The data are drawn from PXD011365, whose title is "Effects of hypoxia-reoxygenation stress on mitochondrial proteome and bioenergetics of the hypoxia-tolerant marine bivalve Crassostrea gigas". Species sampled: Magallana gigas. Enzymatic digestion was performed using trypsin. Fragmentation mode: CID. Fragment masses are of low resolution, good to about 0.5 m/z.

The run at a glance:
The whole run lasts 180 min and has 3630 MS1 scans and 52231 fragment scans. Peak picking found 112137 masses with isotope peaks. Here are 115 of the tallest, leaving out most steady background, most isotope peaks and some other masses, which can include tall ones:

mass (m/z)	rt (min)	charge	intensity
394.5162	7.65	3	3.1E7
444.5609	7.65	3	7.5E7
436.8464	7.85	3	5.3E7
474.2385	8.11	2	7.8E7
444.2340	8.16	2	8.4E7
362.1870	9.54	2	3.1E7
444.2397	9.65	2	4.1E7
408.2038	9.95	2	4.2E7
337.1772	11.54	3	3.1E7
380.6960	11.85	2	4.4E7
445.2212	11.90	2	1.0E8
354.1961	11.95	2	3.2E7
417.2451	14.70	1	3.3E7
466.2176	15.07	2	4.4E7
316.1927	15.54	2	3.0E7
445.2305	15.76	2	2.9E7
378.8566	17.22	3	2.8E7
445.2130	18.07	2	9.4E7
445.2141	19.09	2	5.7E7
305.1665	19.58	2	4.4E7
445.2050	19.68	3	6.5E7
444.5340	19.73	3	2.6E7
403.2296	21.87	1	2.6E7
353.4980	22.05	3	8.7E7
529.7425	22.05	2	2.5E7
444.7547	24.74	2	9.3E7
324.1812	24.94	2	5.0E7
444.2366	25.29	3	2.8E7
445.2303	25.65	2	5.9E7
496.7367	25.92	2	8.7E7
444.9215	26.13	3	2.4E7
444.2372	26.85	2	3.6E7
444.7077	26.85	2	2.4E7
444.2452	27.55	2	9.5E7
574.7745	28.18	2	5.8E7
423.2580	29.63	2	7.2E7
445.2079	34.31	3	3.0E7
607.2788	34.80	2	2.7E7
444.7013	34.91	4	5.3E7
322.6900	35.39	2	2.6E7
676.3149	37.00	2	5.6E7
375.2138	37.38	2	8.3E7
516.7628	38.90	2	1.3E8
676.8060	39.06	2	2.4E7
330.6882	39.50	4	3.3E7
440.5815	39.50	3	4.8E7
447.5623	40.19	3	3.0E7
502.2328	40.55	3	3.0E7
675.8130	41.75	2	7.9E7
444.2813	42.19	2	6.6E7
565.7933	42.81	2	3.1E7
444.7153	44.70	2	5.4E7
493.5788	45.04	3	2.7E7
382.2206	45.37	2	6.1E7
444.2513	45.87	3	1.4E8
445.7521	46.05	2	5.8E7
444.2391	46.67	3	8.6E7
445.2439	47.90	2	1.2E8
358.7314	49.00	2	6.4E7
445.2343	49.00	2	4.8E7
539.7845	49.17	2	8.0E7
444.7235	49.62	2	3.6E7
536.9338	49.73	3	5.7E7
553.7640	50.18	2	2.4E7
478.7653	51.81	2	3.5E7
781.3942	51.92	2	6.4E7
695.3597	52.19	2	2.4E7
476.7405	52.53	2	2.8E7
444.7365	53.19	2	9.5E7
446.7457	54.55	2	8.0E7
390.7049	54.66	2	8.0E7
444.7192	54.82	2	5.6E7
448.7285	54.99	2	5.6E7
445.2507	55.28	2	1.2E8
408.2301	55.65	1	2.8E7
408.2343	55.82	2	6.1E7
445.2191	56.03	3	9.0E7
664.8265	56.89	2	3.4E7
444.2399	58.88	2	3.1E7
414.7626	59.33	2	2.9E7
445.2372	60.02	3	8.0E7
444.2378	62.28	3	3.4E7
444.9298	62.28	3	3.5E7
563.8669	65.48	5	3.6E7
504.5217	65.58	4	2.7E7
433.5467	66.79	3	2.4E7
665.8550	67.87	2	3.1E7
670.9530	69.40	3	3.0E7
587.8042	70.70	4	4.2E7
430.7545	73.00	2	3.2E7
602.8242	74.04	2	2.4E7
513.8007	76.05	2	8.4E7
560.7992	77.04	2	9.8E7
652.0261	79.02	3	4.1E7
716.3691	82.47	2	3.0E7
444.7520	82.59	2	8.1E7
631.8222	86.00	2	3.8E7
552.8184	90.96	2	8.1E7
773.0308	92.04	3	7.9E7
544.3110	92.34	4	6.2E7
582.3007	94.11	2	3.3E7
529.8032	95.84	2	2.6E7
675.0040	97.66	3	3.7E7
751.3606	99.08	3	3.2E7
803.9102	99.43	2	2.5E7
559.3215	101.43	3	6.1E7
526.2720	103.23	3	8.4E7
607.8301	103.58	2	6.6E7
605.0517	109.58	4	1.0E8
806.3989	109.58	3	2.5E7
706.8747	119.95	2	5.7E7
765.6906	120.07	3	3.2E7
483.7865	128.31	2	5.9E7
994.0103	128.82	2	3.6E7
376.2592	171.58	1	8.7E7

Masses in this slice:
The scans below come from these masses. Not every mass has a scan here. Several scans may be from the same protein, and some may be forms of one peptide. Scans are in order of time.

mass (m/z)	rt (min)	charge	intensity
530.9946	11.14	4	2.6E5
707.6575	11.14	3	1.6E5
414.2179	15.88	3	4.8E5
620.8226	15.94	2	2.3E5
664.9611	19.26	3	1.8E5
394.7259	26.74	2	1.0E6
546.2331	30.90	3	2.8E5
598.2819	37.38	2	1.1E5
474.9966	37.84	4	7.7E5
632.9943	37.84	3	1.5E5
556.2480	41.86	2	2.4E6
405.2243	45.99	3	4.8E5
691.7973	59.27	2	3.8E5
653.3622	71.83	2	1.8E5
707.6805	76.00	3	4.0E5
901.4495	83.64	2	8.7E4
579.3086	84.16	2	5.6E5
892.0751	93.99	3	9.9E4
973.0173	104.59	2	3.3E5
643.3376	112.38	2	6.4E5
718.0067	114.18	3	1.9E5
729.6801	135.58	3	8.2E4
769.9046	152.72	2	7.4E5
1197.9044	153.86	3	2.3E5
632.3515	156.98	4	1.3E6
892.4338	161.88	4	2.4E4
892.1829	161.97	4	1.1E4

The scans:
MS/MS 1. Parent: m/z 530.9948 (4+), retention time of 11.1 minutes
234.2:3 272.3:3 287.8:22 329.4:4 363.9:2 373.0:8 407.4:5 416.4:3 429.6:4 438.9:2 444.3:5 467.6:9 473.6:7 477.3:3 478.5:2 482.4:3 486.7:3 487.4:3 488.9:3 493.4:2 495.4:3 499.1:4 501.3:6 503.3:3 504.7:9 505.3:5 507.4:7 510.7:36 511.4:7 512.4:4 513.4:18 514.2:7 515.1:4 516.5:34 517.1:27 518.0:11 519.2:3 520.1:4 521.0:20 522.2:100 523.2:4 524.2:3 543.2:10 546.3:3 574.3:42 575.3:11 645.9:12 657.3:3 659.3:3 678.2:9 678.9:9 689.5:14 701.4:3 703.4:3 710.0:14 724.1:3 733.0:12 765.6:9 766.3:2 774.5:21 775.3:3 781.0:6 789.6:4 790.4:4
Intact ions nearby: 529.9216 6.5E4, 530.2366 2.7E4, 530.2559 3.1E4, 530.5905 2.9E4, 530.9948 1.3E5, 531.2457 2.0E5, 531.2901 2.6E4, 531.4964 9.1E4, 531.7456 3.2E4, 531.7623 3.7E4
Fragment ions: y2 at 234.2; y5^2+ at 287.8; b3 or b7^2+ at 373.0; b4 at 444.3; y4 at 477.3; b14^3+ at 516.5; b5 at 543.2; y5 at 574.3; y5 isotope at 575.3; y11^2+ or b12^2+ at 645.9; b6 at 657.3; y12^2+ at 689.5; y6 at 703.4; b13^2+ at 710.0; y13^2+ at 733.0; b14^2+ at 774.5
Sequences that fit:
1) KEDAVNSSDKTDQEPDQSK [very strong]

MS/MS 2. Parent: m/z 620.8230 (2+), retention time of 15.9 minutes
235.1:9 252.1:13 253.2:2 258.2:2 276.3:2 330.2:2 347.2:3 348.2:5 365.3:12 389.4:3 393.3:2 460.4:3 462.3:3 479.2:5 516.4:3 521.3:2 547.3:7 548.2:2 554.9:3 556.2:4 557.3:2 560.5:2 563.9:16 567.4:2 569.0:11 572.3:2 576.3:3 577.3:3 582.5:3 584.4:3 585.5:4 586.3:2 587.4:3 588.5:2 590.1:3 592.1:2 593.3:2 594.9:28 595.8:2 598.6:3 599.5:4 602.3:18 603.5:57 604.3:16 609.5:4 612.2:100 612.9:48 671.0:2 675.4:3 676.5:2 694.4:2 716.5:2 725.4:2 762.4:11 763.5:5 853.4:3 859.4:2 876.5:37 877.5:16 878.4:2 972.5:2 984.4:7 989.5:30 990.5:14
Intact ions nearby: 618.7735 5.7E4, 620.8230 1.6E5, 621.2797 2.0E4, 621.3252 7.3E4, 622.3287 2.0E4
Fragment ions: b2-17 at 235.1; b2 at 252.1; b3-18 at 347.2; b3-17 at 348.2; b3 at 365.3; y3 at 389.4; y4 at 460.4; b4-17 at 462.3; b4 at 479.2; y5 at 547.3; y10^2+ at 563.9; precursor-18^2+ at 612.2; y6 at 675.4; y7 at 762.4; y8 at 876.5; y8 isotope at 877.5; y9 at 989.5; y9 isotope at 990.5
Sequences that fit:
1) NHLNSQSALTR [very strong]

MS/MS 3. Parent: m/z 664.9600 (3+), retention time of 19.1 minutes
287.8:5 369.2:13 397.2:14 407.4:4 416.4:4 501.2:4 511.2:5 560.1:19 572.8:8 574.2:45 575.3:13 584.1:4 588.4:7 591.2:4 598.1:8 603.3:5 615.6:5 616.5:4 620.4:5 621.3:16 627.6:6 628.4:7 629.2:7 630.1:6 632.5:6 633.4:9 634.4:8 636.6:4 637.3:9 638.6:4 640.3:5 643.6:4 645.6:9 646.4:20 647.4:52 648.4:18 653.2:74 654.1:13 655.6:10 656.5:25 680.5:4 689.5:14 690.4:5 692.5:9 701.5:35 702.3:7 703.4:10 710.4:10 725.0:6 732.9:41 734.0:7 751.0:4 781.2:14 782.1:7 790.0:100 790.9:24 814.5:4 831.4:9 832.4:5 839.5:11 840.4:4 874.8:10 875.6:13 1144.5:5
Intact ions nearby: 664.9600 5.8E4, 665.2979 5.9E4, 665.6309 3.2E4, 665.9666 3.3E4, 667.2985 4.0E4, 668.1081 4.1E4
Relative to scan 1, this peptide measures about 128.09 Da lighter. Recurring here: scan 1's y5, y5^2+, y12^2+ and y13^2+. Moved by the same mass, divided by the ion's charge: scan 1's b14^2+ to 710.4 (b13^2+ here).
Fragment ions: y5^2+ at 287.8; b4-18 at 397.2; y7^2+ at 416.4; b5-18 at 511.2; y15^3+ at 560.1; b11-18^2+ at 572.8; y5 at 574.2; y5 isotope at 575.3; y11^2+ or b12^2+ at 645.6; y12^2+ at 689.5; b13-18^2+ at 701.5; y6 or b7 at 703.4; b13^2+ at 710.4; y13^2+ at 732.9; y14^2+ at 790.0; y7 at 831.4; y7 isotope at 832.4; y15^2+ at 839.5; y16^2+ at 874.8; b11-18 at 1144.5
Sequences that fit:
1) EDAVNSSDKTDQEPDQSK [very strong]

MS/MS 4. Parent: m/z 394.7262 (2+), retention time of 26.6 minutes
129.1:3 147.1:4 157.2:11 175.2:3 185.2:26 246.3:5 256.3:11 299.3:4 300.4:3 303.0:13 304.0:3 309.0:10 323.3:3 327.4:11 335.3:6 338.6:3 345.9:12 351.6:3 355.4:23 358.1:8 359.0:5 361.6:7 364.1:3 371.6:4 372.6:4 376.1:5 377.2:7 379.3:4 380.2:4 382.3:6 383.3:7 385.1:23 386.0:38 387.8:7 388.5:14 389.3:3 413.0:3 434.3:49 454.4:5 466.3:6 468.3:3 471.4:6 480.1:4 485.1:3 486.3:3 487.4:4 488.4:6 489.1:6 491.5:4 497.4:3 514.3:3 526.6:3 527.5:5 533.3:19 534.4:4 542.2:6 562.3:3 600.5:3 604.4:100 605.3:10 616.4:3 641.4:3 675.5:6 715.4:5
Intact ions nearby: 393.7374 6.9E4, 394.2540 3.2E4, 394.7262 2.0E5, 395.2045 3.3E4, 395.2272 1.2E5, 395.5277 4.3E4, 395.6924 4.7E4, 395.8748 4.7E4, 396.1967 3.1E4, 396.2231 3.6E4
Fragment ions: a2 or y1-18 at 157.2; y1 at 175.2; b2 at 185.2; b3 at 256.3; y5^2+ at 303.0; y2 at 335.3; b4 at 355.4; precursor-18^2+ at 386.0; y3 at 434.3; b5 at 454.4; y4 at 533.3; y4 isotope at 534.4; y5 at 604.4; y5 isotope at 605.3; y6 at 675.5
Sequences that fit:
1) LAAVVC(cam)R [moderate]
2) IAAVVC(cam)R [very weak]
The sequence fits with Ile and with Leu.

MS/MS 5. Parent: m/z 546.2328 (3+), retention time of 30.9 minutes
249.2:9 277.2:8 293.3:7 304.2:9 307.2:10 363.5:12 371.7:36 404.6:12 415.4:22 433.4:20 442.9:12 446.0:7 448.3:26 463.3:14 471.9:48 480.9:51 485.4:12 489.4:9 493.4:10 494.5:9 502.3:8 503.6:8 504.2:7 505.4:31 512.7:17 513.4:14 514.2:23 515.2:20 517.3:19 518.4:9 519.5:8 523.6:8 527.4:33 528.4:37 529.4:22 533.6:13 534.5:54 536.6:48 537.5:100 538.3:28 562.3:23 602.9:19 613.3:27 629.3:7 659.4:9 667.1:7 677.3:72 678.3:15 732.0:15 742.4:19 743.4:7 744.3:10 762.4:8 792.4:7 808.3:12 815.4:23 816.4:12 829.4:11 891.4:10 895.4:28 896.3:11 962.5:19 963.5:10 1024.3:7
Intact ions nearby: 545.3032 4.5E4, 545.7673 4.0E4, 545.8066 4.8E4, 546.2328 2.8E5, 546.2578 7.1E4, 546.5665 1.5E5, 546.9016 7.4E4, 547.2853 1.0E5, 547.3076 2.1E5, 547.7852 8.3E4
Fragment ions: y2 at 304.2; b5^2+ at 307.2; b6^2+ at 371.7; y6^2+ at 404.6; b7^2+ at 415.4; y7^2+ at 448.3; b8-18^2+ at 471.9; b8^2+ at 480.9; y8^2+ at 512.7; b4 at 514.2; y4 at 562.3; b10^2+ at 602.9; b5 at 613.3; y5 at 677.3; y5 isotope at 678.3; b12^2+ at 732.0; b6 at 742.4; b6 isotope at 743.4; y6 at 808.3; b7 at 829.4; y7 at 895.4; y7 isotope at 896.3; y8 at 1024.3
Sequences that fit:
1) NRDQVESMDEEER [very strong]

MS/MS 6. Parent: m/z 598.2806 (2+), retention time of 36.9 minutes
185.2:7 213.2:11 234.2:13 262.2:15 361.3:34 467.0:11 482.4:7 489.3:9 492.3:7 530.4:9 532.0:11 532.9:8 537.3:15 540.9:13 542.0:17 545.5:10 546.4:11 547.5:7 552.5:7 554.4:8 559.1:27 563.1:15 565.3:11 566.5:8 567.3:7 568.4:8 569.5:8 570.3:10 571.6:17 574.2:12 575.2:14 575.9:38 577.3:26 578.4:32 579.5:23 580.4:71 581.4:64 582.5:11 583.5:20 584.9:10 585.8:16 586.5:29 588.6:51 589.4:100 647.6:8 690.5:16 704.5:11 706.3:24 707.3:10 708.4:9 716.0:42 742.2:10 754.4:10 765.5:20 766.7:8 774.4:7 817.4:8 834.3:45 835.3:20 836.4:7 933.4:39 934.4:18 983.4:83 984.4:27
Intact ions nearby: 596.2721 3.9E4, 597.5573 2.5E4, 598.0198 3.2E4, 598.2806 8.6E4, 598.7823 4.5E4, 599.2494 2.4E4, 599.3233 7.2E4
Fragment ions: a2 at 234.2; b2 at 262.2; b3 at 361.3; b4 at 489.3; y9^2+ at 540.9; y5 at 577.3; precursor-18^2+ at 588.6; y6 at 706.3; y6 isotope at 707.3; y7-17 at 817.4; y7 at 834.3; y7 isotope at 835.3; y8 at 933.4; y8 isotope at 934.4
Sequences that fit:
1) NFVQEPM(ox)GEK at M+1 [very weak]
2) LVGGDTEYEGR [very weak]
The fragments do not clearly separate these candidates.

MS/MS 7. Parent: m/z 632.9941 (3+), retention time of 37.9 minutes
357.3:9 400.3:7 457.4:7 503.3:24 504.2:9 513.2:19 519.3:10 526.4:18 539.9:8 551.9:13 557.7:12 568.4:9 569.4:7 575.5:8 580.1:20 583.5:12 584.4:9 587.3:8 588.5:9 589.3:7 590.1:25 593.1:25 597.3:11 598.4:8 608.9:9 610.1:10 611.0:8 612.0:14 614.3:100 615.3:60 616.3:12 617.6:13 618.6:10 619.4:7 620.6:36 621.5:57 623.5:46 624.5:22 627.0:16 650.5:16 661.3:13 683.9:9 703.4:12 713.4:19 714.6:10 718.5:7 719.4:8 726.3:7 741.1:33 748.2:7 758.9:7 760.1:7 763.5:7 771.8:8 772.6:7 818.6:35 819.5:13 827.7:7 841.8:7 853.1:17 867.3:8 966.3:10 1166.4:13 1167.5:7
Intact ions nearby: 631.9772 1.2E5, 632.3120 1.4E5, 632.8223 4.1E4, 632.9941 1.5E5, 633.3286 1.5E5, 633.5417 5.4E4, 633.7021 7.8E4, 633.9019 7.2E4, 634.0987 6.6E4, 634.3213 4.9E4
Fragment ions: y6^2+ at 357.3; y3 at 400.3; y8^2+ at 457.4; y4 at 513.2; b9-18^2+ at 519.3; y14^3+ at 557.7; b5-18 at 580.1; y15^3+ at 590.1; b10^2+ at 593.1; y5-17 at 597.3; y5 at 614.3; precursor-18^3+ at 627.0; y11^2+ at 650.5; b12-18^2+ at 683.9; y6 at 713.4; y6 isotope at 714.6; b6 at 726.3; y13^2+ at 771.8; b14-18^2+ at 818.6; b8-18 at 966.3
Sequences that fit:
1) EPQNEKEEAEVTLRPK [very strong]

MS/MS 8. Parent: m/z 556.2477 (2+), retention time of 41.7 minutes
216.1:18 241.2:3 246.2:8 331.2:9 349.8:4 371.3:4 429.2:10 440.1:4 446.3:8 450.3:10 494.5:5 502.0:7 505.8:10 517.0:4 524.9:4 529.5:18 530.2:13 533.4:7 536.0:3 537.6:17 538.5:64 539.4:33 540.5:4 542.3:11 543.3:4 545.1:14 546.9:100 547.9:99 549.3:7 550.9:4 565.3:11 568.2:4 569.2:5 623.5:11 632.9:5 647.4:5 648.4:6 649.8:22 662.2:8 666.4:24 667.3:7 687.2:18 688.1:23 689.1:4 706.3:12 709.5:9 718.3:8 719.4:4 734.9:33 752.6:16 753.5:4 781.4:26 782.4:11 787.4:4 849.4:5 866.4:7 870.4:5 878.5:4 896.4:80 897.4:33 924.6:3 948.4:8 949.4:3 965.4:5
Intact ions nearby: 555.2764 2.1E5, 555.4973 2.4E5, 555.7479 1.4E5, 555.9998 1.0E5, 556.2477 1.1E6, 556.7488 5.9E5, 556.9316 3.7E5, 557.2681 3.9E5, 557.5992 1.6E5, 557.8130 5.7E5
Fragment ions: b2 at 216.1; y2 at 246.2; b3 at 331.2; b4-17 at 429.2; b4 at 446.3; y4 at 450.3; y9^2+ at 505.8; b5-17 at 530.2; precursor-18^2+ at 546.9; y5 at 565.3; y6-18 at 648.4; b6 at 662.2; y6 at 666.4; y6 isotope at 667.3; y7 at 781.4; y7 isotope at 782.4; b8-17 at 849.4; b8 at 866.4; y8 at 896.4; y8 isotope at 897.4; b9-17 at 948.4; b9-17 isotope at 949.4; b9 at 965.4
Sequences that fit:
1) TNDDTDGFVK [very strong]

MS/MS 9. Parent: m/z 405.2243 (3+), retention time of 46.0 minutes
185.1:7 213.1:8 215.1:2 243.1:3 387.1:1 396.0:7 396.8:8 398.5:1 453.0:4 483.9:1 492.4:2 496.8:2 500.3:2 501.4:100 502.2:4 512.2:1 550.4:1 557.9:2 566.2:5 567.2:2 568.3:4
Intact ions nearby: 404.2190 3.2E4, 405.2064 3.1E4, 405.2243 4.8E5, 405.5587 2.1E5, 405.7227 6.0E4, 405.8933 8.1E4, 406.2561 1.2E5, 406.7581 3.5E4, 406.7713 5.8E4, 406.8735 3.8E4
Fragment ions: a2 at 185.1; b2 at 213.1; y7^2+ at 453.0; y8^2+ at 501.4; y9^2+ at 557.9
Sequences that fit:
1) VLPHLYNETK [strong]

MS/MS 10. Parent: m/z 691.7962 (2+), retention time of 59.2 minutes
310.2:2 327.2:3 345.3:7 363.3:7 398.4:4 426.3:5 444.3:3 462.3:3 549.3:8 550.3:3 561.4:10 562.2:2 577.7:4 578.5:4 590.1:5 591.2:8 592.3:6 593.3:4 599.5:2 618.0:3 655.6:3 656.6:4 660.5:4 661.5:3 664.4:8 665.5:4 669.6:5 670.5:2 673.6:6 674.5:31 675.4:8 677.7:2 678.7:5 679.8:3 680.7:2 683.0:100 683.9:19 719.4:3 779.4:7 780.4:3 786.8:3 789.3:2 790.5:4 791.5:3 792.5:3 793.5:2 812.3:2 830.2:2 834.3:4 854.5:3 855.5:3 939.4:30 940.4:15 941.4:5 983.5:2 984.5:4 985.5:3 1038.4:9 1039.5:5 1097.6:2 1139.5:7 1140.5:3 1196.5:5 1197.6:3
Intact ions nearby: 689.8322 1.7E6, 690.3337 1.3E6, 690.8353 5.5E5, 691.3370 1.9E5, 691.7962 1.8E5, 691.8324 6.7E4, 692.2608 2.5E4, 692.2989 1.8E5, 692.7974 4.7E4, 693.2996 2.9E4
Fragment ions: b3-18 at 327.2; y3 at 363.3; b4-18 at 426.3; y4 at 462.3; y5 at 549.3; y5 isotope at 550.3; y10-18^2+ at 561.4; y6 at 664.4; y6 isotope at 665.5; precursor-18^2+ at 683.0; b6 at 719.4; y7 at 779.4; y7 isotope at 780.4; b7 at 834.3; y8 at 939.4; y8 isotope at 940.4; y9 at 1038.4; y9 isotope at 1039.5; y10 at 1139.5; y10 isotope at 1140.5; y11 at 1196.5; y11 isotope at 1197.6
Sequences that fit:
1) WGTVC(cam)DDSVTDK [very strong]

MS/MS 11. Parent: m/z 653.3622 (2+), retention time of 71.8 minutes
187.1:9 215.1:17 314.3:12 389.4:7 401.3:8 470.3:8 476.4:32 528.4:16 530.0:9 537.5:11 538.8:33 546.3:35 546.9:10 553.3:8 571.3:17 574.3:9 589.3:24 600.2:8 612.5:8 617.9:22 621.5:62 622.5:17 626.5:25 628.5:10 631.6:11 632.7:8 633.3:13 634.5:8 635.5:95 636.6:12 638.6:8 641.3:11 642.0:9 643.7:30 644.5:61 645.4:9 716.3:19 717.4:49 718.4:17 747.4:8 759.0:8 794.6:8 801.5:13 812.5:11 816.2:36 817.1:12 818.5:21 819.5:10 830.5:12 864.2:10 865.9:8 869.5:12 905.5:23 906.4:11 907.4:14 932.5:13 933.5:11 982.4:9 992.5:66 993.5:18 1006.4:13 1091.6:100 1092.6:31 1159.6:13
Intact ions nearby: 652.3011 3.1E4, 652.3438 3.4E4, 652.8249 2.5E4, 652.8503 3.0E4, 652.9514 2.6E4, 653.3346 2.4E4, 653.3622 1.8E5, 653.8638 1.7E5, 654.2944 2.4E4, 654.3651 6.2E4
Fragment ions: a2 at 187.1; b2 at 215.1; b3 at 314.3; y3 at 389.4; b4 at 401.3; b5-18 at 470.3; y4 at 476.4; y11^2+ at 546.3; b6-18 or y5-18 at 571.3; b6 or y5 at 589.3; precursor-18^2+ at 644.5; y7 at 717.4; y7 isotope at 718.4; y8-17 at 801.5; b9-18 at 812.5; y8 at 818.5; y8 isotope at 819.5; b9 at 830.5; y9 at 905.5; y9 isotope at 906.4; y10 at 992.5; y10 isotope at 993.5; y11 at 1091.6; y11 isotope at 1092.6; b12 at 1159.6
Sequences that fit:
1) TIVSSTGALSLEK [strong]

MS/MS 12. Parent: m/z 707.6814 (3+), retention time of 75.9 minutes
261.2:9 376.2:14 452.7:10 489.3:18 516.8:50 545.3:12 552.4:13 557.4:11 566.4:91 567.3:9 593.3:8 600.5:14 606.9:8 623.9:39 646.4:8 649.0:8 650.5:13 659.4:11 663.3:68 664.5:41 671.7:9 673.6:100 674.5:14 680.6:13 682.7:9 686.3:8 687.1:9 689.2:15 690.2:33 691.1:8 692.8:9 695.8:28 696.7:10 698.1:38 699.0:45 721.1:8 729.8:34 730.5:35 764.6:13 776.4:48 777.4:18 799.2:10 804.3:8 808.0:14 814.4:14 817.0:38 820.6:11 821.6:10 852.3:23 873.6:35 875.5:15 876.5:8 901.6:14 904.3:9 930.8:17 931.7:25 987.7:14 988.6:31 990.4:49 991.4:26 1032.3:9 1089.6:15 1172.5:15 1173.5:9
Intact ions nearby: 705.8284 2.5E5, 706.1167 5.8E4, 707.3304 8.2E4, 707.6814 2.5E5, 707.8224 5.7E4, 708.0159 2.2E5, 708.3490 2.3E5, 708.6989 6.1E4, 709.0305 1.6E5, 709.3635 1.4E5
Fragment ions: y2 at 261.2; y3 at 376.2; b7^2+ at 452.7; y4 at 489.3; b8^2+ at 516.8; y9^2+ at 545.3; b9-18^2+ at 557.4; b9^2+ at 566.4; y10-18^2+ at 600.5; b10^2+ at 623.9; y5 at 663.3; y11^2+ or b11^2+ at 673.6; b12-18^2+ at 721.1; b12^2+ at 729.8; y6 or b6 at 776.4; b13-18^2+ at 808.0; b13^2+ at 817.0; b14^2+ at 873.6; y7 at 875.5; y15^2+ at 901.6; b7 at 904.3; b15^2+ at 930.8; y8 at 990.4; y8 isotope at 991.4; y9 at 1089.6
Sequences that fit:
1) YRPTEEQQVDVLC(pam)IDNK [strong]

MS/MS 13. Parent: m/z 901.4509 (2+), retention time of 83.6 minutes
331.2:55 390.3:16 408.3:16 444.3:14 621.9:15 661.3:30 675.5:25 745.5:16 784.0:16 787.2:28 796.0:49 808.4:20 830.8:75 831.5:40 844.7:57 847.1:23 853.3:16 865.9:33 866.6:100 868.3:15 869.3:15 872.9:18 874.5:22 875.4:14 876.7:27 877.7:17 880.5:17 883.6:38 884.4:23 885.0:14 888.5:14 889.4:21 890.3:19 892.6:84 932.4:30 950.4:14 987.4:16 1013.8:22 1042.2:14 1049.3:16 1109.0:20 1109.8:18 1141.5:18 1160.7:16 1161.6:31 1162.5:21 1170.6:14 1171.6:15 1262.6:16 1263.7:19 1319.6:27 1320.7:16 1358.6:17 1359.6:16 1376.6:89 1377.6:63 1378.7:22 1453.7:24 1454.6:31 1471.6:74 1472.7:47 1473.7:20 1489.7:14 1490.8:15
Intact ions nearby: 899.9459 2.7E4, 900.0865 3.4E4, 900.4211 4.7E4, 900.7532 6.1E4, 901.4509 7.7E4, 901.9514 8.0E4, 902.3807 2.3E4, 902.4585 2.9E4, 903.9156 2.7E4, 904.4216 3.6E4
Fragment ions: y3 at 331.2; y4 at 444.3; y6 at 661.3; y14^2+ at 745.5; y15^2+ at 796.0; y16^2+ at 844.7; y8 at 874.5; y8 isotope at 875.4; precursor-18^2+ at 892.6; y9 at 987.4; b11 at 1141.5; y10 at 1161.6; y10 isotope at 1162.5; a12 at 1170.6; y11 at 1262.6; y12 at 1319.6; y12 isotope at 1320.7; b13 at 1358.6; y13 at 1376.6; y13 isotope at 1377.6; b14-18 at 1453.7; b14-17 at 1454.6; b14 at 1471.6; b14 isotope at 1472.7; y14 at 1489.7; y14 isotope at 1490.8
Sequences that fit:
1) NPTLGGTC(pam)LNVGC(cam)IPSK [strong]

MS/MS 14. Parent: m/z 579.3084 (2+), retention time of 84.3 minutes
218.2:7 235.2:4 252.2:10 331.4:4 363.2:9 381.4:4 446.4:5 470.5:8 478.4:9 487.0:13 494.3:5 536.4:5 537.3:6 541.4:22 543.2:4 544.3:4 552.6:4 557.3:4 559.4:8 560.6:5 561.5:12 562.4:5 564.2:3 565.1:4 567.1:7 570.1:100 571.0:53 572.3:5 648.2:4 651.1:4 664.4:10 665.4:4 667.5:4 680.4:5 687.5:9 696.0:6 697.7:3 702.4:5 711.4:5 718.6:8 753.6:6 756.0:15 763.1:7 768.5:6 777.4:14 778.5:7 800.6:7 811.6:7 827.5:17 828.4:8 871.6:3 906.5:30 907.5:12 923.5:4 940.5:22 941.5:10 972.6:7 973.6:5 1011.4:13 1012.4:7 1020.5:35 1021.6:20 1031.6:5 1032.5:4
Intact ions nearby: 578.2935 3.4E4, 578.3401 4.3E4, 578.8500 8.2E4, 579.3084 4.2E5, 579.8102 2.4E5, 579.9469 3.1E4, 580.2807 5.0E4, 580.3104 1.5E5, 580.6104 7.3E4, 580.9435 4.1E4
Fragment ions: y2 at 218.2; b2-17 at 235.2; b2 at 252.2; b3-18 at 363.2; y4 at 478.4; b4 at 494.3; precursor-18^2+ at 570.1; y5 at 664.4; y5 isotope at 665.4; b5 at 680.4; y6 at 777.4; y6 isotope at 778.5; b6 at 827.5; b6 isotope at 828.4; y7 at 906.5; y7 isotope at 907.5; b7-17 at 923.5; b7 at 940.5; b7 isotope at 941.5; b8 at 1011.4; b8 isotope at 1012.4; y8 at 1020.5; y8 isotope at 1021.6
Sequences that fit:
1) HNEIWFIAK [very strong]

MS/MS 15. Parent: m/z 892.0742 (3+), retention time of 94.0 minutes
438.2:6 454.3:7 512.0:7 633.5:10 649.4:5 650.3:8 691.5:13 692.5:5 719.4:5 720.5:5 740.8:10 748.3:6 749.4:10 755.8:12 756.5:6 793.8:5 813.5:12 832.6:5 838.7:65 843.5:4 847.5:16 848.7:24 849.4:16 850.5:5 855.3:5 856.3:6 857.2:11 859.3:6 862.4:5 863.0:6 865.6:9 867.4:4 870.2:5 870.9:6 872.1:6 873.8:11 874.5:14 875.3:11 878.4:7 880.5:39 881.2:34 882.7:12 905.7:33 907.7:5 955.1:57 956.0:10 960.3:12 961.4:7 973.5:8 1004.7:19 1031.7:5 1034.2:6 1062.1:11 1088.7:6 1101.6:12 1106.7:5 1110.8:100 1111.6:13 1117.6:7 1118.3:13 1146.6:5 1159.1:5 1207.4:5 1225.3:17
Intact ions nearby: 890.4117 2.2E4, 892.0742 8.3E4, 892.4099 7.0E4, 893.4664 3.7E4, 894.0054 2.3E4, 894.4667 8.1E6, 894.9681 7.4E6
Fragment ions: b4-17 at 438.2; y8^2+ at 454.3; b6-18 at 649.4; b6-17 at 650.3; y6 or y12^2+ at 691.5; y20^3+ at 740.8; b7-18 at 748.3; b7-17 at 749.4; y13^2+ at 755.8; y14^2+ at 813.5; b8-18 at 847.5; y15^2+ at 848.7; b8 at 865.6; y16^2+ at 905.7; y8 at 907.7; y17^2+ at 955.1; y18^2+ at 1004.7; y19^2+ at 1062.1; y20-18^2+ at 1101.6; y20^2+ at 1110.8; b11-18 at 1146.6; y22^2+ at 1225.3
Sequences that fit:
1) QPDNPDVVIADEDEDDSEFGAIKR [very strong]

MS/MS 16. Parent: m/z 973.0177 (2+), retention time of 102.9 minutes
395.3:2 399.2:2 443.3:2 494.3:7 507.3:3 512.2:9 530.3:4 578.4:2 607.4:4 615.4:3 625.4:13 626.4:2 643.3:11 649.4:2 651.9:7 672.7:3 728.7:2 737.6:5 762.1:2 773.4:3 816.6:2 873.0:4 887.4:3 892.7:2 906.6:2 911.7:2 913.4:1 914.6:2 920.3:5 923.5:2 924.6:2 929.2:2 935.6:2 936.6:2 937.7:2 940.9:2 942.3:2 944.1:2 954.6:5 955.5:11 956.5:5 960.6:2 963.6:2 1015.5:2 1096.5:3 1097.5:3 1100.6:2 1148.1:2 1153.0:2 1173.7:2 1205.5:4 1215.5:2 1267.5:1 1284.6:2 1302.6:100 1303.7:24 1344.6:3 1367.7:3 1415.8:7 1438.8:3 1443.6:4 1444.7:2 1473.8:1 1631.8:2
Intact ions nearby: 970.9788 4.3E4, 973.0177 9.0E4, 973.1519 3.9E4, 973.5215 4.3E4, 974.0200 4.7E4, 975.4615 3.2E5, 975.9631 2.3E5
Fragment ions: y4 at 507.3; b5-18 at 512.2; b5 at 530.3; a6 at 615.4; b6-18 at 625.4; b6-18 isotope at 626.4; b6 at 643.3; y6 at 649.4; y13^2+ at 651.9; y17^2+ at 873.0; b9-18 at 906.6; y12 at 1205.5; y13 at 1302.6; y13 isotope at 1303.7; b14 at 1367.7; y14 at 1415.8; b15 at 1438.8
Sequences that fit:
1) TVISELPPSSTALAASIC(cam)K [very strong]

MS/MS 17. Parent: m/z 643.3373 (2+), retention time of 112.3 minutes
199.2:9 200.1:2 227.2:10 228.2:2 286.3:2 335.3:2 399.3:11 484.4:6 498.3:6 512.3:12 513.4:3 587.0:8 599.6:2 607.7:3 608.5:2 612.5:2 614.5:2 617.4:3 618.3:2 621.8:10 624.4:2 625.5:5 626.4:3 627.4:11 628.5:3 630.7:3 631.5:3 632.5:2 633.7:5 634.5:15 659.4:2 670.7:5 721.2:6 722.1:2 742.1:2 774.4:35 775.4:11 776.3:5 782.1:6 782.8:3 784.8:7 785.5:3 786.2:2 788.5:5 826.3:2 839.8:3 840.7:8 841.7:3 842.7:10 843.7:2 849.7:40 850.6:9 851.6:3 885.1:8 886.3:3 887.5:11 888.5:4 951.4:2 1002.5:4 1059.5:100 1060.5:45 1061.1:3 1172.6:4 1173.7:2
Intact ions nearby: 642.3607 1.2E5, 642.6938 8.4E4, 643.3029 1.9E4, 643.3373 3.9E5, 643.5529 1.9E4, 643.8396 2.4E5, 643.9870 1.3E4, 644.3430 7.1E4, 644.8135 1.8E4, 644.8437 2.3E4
Fragment ions: a2 at 199.2; b2 at 227.2; y3 at 335.3; b4 at 399.3; y4 at 498.3; b5 at 512.3; b5 isotope at 513.4; y10^2+ at 587.0; y5 at 627.4; y5 isotope at 628.5; precursor-18^2+ at 634.5; b6 at 659.4; y6 at 774.4; y6 isotope at 775.4; b7 at 788.5; y7 at 887.5; y7 isotope at 888.5; b8 at 951.4; y8 at 1002.5; y9 at 1059.5; y9 isotope at 1060.5; y10 at 1172.6; y10 isotope at 1173.7
Sequences that fit:
1) IIGDIFEYTSK [very strong]

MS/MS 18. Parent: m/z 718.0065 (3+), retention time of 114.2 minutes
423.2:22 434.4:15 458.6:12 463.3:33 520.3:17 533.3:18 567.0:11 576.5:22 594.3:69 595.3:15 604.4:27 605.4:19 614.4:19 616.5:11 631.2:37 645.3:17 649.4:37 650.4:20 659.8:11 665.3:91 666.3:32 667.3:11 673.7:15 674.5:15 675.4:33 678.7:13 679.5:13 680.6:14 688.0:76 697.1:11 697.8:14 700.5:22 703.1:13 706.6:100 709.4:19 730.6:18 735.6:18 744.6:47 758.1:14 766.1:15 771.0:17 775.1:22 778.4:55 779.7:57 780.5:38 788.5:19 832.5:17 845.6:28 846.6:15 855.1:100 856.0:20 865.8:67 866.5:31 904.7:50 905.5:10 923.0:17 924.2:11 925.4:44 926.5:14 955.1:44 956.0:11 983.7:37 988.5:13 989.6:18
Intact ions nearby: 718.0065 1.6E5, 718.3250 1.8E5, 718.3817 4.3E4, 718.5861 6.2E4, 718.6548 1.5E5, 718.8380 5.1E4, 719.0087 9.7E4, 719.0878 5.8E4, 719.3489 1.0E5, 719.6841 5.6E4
Fragment ions: y3 at 434.4; y4 at 533.3; y10^2+ at 567.0; y5 or b5 at 604.4; y11^2+ at 616.5; y12^2+ at 659.8; y6 at 675.4; y14^2+ or b14^2+ at 775.1; y7 at 788.5; y15^2+ at 855.1; y16^2+ at 904.7; y17^2+ at 955.1; y18^2+ at 983.7; b18^2+ at 989.6
Sequences that fit:
1) WGTVC(cam)DDSVTDKLAAVVC(cam)R [very strong]

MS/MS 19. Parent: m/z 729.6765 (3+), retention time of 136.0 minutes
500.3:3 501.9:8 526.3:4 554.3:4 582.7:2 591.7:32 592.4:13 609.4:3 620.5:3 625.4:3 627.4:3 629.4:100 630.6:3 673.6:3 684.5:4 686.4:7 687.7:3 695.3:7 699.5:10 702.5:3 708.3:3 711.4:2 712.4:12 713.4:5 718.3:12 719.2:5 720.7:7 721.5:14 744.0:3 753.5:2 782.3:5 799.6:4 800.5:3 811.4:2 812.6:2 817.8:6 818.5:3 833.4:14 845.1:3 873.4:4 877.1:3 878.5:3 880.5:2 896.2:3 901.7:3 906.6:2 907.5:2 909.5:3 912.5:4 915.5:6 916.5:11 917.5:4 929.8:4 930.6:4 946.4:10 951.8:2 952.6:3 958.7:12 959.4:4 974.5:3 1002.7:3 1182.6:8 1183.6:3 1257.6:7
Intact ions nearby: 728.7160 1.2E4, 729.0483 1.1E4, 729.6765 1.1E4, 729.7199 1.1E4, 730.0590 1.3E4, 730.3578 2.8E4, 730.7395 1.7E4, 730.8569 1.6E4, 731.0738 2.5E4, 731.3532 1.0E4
Fragment ions: none
Sequences that fit: not identified

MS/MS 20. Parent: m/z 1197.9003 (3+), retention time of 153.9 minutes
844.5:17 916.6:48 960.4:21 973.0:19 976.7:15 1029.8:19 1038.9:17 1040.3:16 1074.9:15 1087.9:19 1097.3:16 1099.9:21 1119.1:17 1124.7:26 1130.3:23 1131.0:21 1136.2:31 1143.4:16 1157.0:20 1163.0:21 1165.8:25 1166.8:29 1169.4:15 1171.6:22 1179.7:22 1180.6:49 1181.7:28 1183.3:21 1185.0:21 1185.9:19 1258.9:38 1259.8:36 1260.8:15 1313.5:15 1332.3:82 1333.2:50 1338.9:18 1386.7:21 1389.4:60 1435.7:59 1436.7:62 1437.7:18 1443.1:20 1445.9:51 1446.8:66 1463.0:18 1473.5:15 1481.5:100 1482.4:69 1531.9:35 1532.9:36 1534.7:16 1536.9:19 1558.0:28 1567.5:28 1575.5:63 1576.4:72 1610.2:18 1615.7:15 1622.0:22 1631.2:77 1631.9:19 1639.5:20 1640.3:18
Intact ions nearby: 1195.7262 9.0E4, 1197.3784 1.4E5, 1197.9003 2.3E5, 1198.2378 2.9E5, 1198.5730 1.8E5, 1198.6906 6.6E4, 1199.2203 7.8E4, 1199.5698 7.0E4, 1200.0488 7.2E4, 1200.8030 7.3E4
Fragment ions: y7 at 844.5; y16^2+ at 916.6; y17^2+ at 973.0; y18^2+ at 1029.8; y20^2+ at 1143.4; y22^2+ at 1258.9; y23^2+ at 1332.3; b27^2+ or y26^2+ at 1481.5; b14 at 1534.7; y28^2+ at 1575.5; y14 at 1615.7
Sequences that fit:
1) NAQQSTAN(deam)LFDDLDIISEDTESEPLLTPDDKR [very weak]
2) N(deam)AQQSTANLFDDLDIISEDTESEPLLTPDDKR [very weak]
3) NAQ(deam)QSTANLFDDLDIISEDTESEPLLTPDDKR [very weak]
Positional isomers that this scan does not fully resolve.

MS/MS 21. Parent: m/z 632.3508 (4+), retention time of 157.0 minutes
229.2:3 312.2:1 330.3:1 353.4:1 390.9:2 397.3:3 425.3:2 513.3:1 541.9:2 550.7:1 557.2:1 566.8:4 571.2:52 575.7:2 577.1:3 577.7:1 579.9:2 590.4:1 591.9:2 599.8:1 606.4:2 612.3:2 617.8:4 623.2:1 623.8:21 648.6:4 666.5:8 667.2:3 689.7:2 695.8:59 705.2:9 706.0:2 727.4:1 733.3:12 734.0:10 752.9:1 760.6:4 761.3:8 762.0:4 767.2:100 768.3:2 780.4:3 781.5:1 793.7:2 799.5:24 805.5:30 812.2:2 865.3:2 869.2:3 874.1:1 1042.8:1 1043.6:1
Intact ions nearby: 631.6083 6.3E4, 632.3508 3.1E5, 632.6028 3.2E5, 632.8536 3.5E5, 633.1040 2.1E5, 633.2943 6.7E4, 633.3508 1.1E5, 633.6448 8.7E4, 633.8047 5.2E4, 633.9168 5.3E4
Fragment ions: b2 at 229.2; y7^2+ at 390.9; b4-18 at 425.3; y14^3+ at 541.9; y10^2+ at 591.9; y5 at 612.3; y11^2+ at 648.6; y18^3+ at 695.8; y12^2+ at 705.2; y19^3+ at 733.3; y20^3+ at 767.2; y7 at 780.4; y7 isotope at 781.5; y21-18^3+ or y21-17^3+ at 799.5; y21^3+ at 805.5; y15^2+ at 869.2
Sequences that fit:
1) IDTLSFLNTILIHHQPAVFLPH [very strong]

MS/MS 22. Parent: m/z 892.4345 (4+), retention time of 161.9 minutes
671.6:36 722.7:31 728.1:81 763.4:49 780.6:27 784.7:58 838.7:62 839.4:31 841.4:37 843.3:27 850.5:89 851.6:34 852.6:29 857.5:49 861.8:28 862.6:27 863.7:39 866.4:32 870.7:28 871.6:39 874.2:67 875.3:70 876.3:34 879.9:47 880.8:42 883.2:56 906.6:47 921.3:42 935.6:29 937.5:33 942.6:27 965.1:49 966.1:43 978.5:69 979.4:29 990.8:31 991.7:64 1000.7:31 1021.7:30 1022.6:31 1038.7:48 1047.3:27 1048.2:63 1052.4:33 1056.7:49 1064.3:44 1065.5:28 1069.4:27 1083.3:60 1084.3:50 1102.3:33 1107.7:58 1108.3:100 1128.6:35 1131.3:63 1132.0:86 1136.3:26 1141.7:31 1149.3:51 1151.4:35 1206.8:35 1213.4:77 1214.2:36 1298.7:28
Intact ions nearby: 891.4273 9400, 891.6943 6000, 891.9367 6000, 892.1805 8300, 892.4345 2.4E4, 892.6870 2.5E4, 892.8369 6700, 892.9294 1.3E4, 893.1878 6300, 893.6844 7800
Fragment ions: y6 at 763.4; b7 or b16^2+ at 841.4; y15^2+ at 843.3; y7 at 850.5; y7 isotope at 851.6; y8 at 921.3; y9 at 978.5; y9 isotope at 979.4; y19^2+ at 1056.7; b21^2+ at 1083.3; y10 at 1141.7; b23^2+ at 1213.4
Sequences that fit:
1) LLGC(cam)HFIGSVAGELINEAVLAMEYGASC(cam)EDIAR at M+1 [moderate]
2) LLGC(cam)HFIGSVAGELIN(deam)EAVLAMEYGASC(cam)EDIAR [very weak]
The 1 Da shift has two readings: isotope or deamidation.

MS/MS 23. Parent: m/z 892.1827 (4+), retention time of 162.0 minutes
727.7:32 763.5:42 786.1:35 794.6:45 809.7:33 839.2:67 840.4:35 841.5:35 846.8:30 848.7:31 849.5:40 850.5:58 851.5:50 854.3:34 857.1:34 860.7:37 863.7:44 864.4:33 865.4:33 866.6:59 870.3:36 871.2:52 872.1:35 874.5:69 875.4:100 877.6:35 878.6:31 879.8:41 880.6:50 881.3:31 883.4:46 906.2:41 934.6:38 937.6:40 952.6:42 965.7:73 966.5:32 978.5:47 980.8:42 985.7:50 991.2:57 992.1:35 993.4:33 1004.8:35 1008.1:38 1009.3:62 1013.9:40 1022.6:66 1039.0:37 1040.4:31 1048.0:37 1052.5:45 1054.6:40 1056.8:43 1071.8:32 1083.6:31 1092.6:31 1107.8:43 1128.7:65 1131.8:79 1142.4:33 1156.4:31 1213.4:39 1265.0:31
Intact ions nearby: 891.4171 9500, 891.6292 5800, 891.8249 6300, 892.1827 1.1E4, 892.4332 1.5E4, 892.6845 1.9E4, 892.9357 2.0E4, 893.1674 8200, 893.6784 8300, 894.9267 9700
Fragment ions: y6 at 763.5; b7 or b16^2+ at 841.5; y7 at 850.5; b17^2+ at 906.2; y9 at 978.5; b19^2+ at 991.2; y19^2+ at 1056.8; b23^2+ at 1213.4
Sequences that fit:
1) LLGC(cam)HFIGSVAGELINEAVLAMEYGASC(cam)EDIAR [strong]

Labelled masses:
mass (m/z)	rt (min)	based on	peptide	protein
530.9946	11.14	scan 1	KEDAVNSSDKTDQEPDQSK	Uncharacterized protein (A0A8W8MCM9)
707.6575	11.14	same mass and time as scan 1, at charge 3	KEDAVNSSDKTDQEPDQSK	Uncharacterized protein (A0A8W8MCM9)
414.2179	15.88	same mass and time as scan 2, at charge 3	NHLNSQSALTR	Cullin-associated NEDD8-dissociated protein 1 (K1PK85)
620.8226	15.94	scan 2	NHLNSQSALTR	Cullin-associated NEDD8-dissociated protein 1 (K1PK85)
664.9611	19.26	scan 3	EDAVNSSDKTDQEPDQSK	Uncharacterized protein (A0A8W8MCM9)
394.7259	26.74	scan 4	LAAVVC(cam)R (I or L uncertain)	SRCR domain-containing protein (A0A8W8JKD5)
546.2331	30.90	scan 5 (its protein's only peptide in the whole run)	NRDQVESMDEEER	Putative lysosomal cobalamin transporter (K1P9W7) (rests on one peptide)
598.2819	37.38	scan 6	NFVQEPM(ox)GEK at M+1 (only a guess)	Barrier-to-autointegration factor-like protein (K1PG58), if the peptide is right
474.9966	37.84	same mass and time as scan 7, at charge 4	EPQNEKEEAEVTLRPK	Uncharacterized protein (A0A8W8MCM9)
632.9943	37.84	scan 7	EPQNEKEEAEVTLRPK	Uncharacterized protein (A0A8W8MCM9)
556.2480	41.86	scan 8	TNDDTDGFVK	Dihydrolipoyl dehydrogenase (A0A8W8LVQ0)
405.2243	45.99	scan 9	VLPHLYNETK	Cullin-associated NEDD8-dissociated protein 1 (K1PK85)
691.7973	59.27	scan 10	WGTVC(cam)DDSVTDK	SRCR domain-containing protein (A0A8W8JKD5)
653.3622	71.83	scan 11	TIVSSTGALSLEK	Dihydrolipoyl dehydrogenase (A0A8W8LVQ0)
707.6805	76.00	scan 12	YRPTEEQQVDVLC(pam)IDNK	methylmalonyl-CoA mutase (A0A8W8MDF6)
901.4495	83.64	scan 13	NPTLGGTC(pam)LNVGC(cam)IPSK	Dihydrolipoyl dehydrogenase (A0A8W8LVQ0)
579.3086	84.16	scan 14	HNEIWFIAK	Heme-binding protein 2 (A0A8W8IIB5)
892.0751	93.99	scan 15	QPDNPDVVIADEDEDDSEFGAIKR	Uncharacterized protein (A0A8W8MCM9)
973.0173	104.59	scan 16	TVISELPPSSTALAASIC(cam)K	Cullin-associated NEDD8-dissociated protein 1 (K1PK85)
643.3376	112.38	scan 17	IIGDIFEYTSK	methylmalonyl-CoA mutase (A0A8W8MDF6)
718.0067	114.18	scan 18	WGTVC(cam)DDSVTDKLAAVVC(cam)R	SRCR domain-containing protein (A0A8W8JKD5)
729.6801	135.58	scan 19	unknown	-
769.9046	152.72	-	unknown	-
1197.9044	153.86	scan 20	NAQQSTAN(deam)LFDDLDIISEDTESEPLLTPDDKR (only a guess)	Uncharacterized protein (A0A8W8MCM9), if the peptide is right
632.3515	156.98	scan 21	IDTLSFLNTILIHHQPAVFLPH	Cullin-associated NEDD8-dissociated protein 1 (K1PK85)
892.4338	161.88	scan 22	LLGC(cam)HFIGSVAGELINEAVLAMEYGASC(cam)EDIAR at M+1 (uncertain)	Dihydrolipoyl dehydrogenase (A0A8W8LVQ0)
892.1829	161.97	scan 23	LLGC(cam)HFIGSVAGELINEAVLAMEYGASC(cam)EDIAR	Dihydrolipoyl dehydrogenase (A0A8W8LVQ0)

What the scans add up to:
- Scans 1, 3, 7 and 15: 4 peptides of Uncharacterized protein (A0A8W8MCM9, Magallana gigas). These scans cover residues 253-268, 286-309 and 372-390 of its 592 residues. Scan 20 may belong here too.
- Scans 2, 9, 16 and 21: 4 peptides of Cullin-associated NEDD8-dissociated protein 1 (CGI_10008933, K1PK85, Magallana gigas). These scans cover residues 112-130, 488-509, 975-985 and 1051-1060 of its 1235 residues.
- Scans 4, 10 and 18: 3 peptides of SRCR domain-containing protein (A0A8W8JKD5, Magallana gigas). These scans cover residues 56-62 and 899-917 of its 1202 residues.
- Scans 8, 11, 13, 22 and 23: 4 peptides of Dihydrolipoyl dehydrogenase (A0A8W8LVQ0, Magallana gigas). These scans cover residues 65-81, 191-203, 422-431 and 441-473 of its 500 residues.
- Scans 12 and 17: 2 peptides of methylmalonyl-CoA mutase (A0A8W8MDF6, Magallana gigas). These scans cover residues 236-246 and 487-503 of its 749 residues.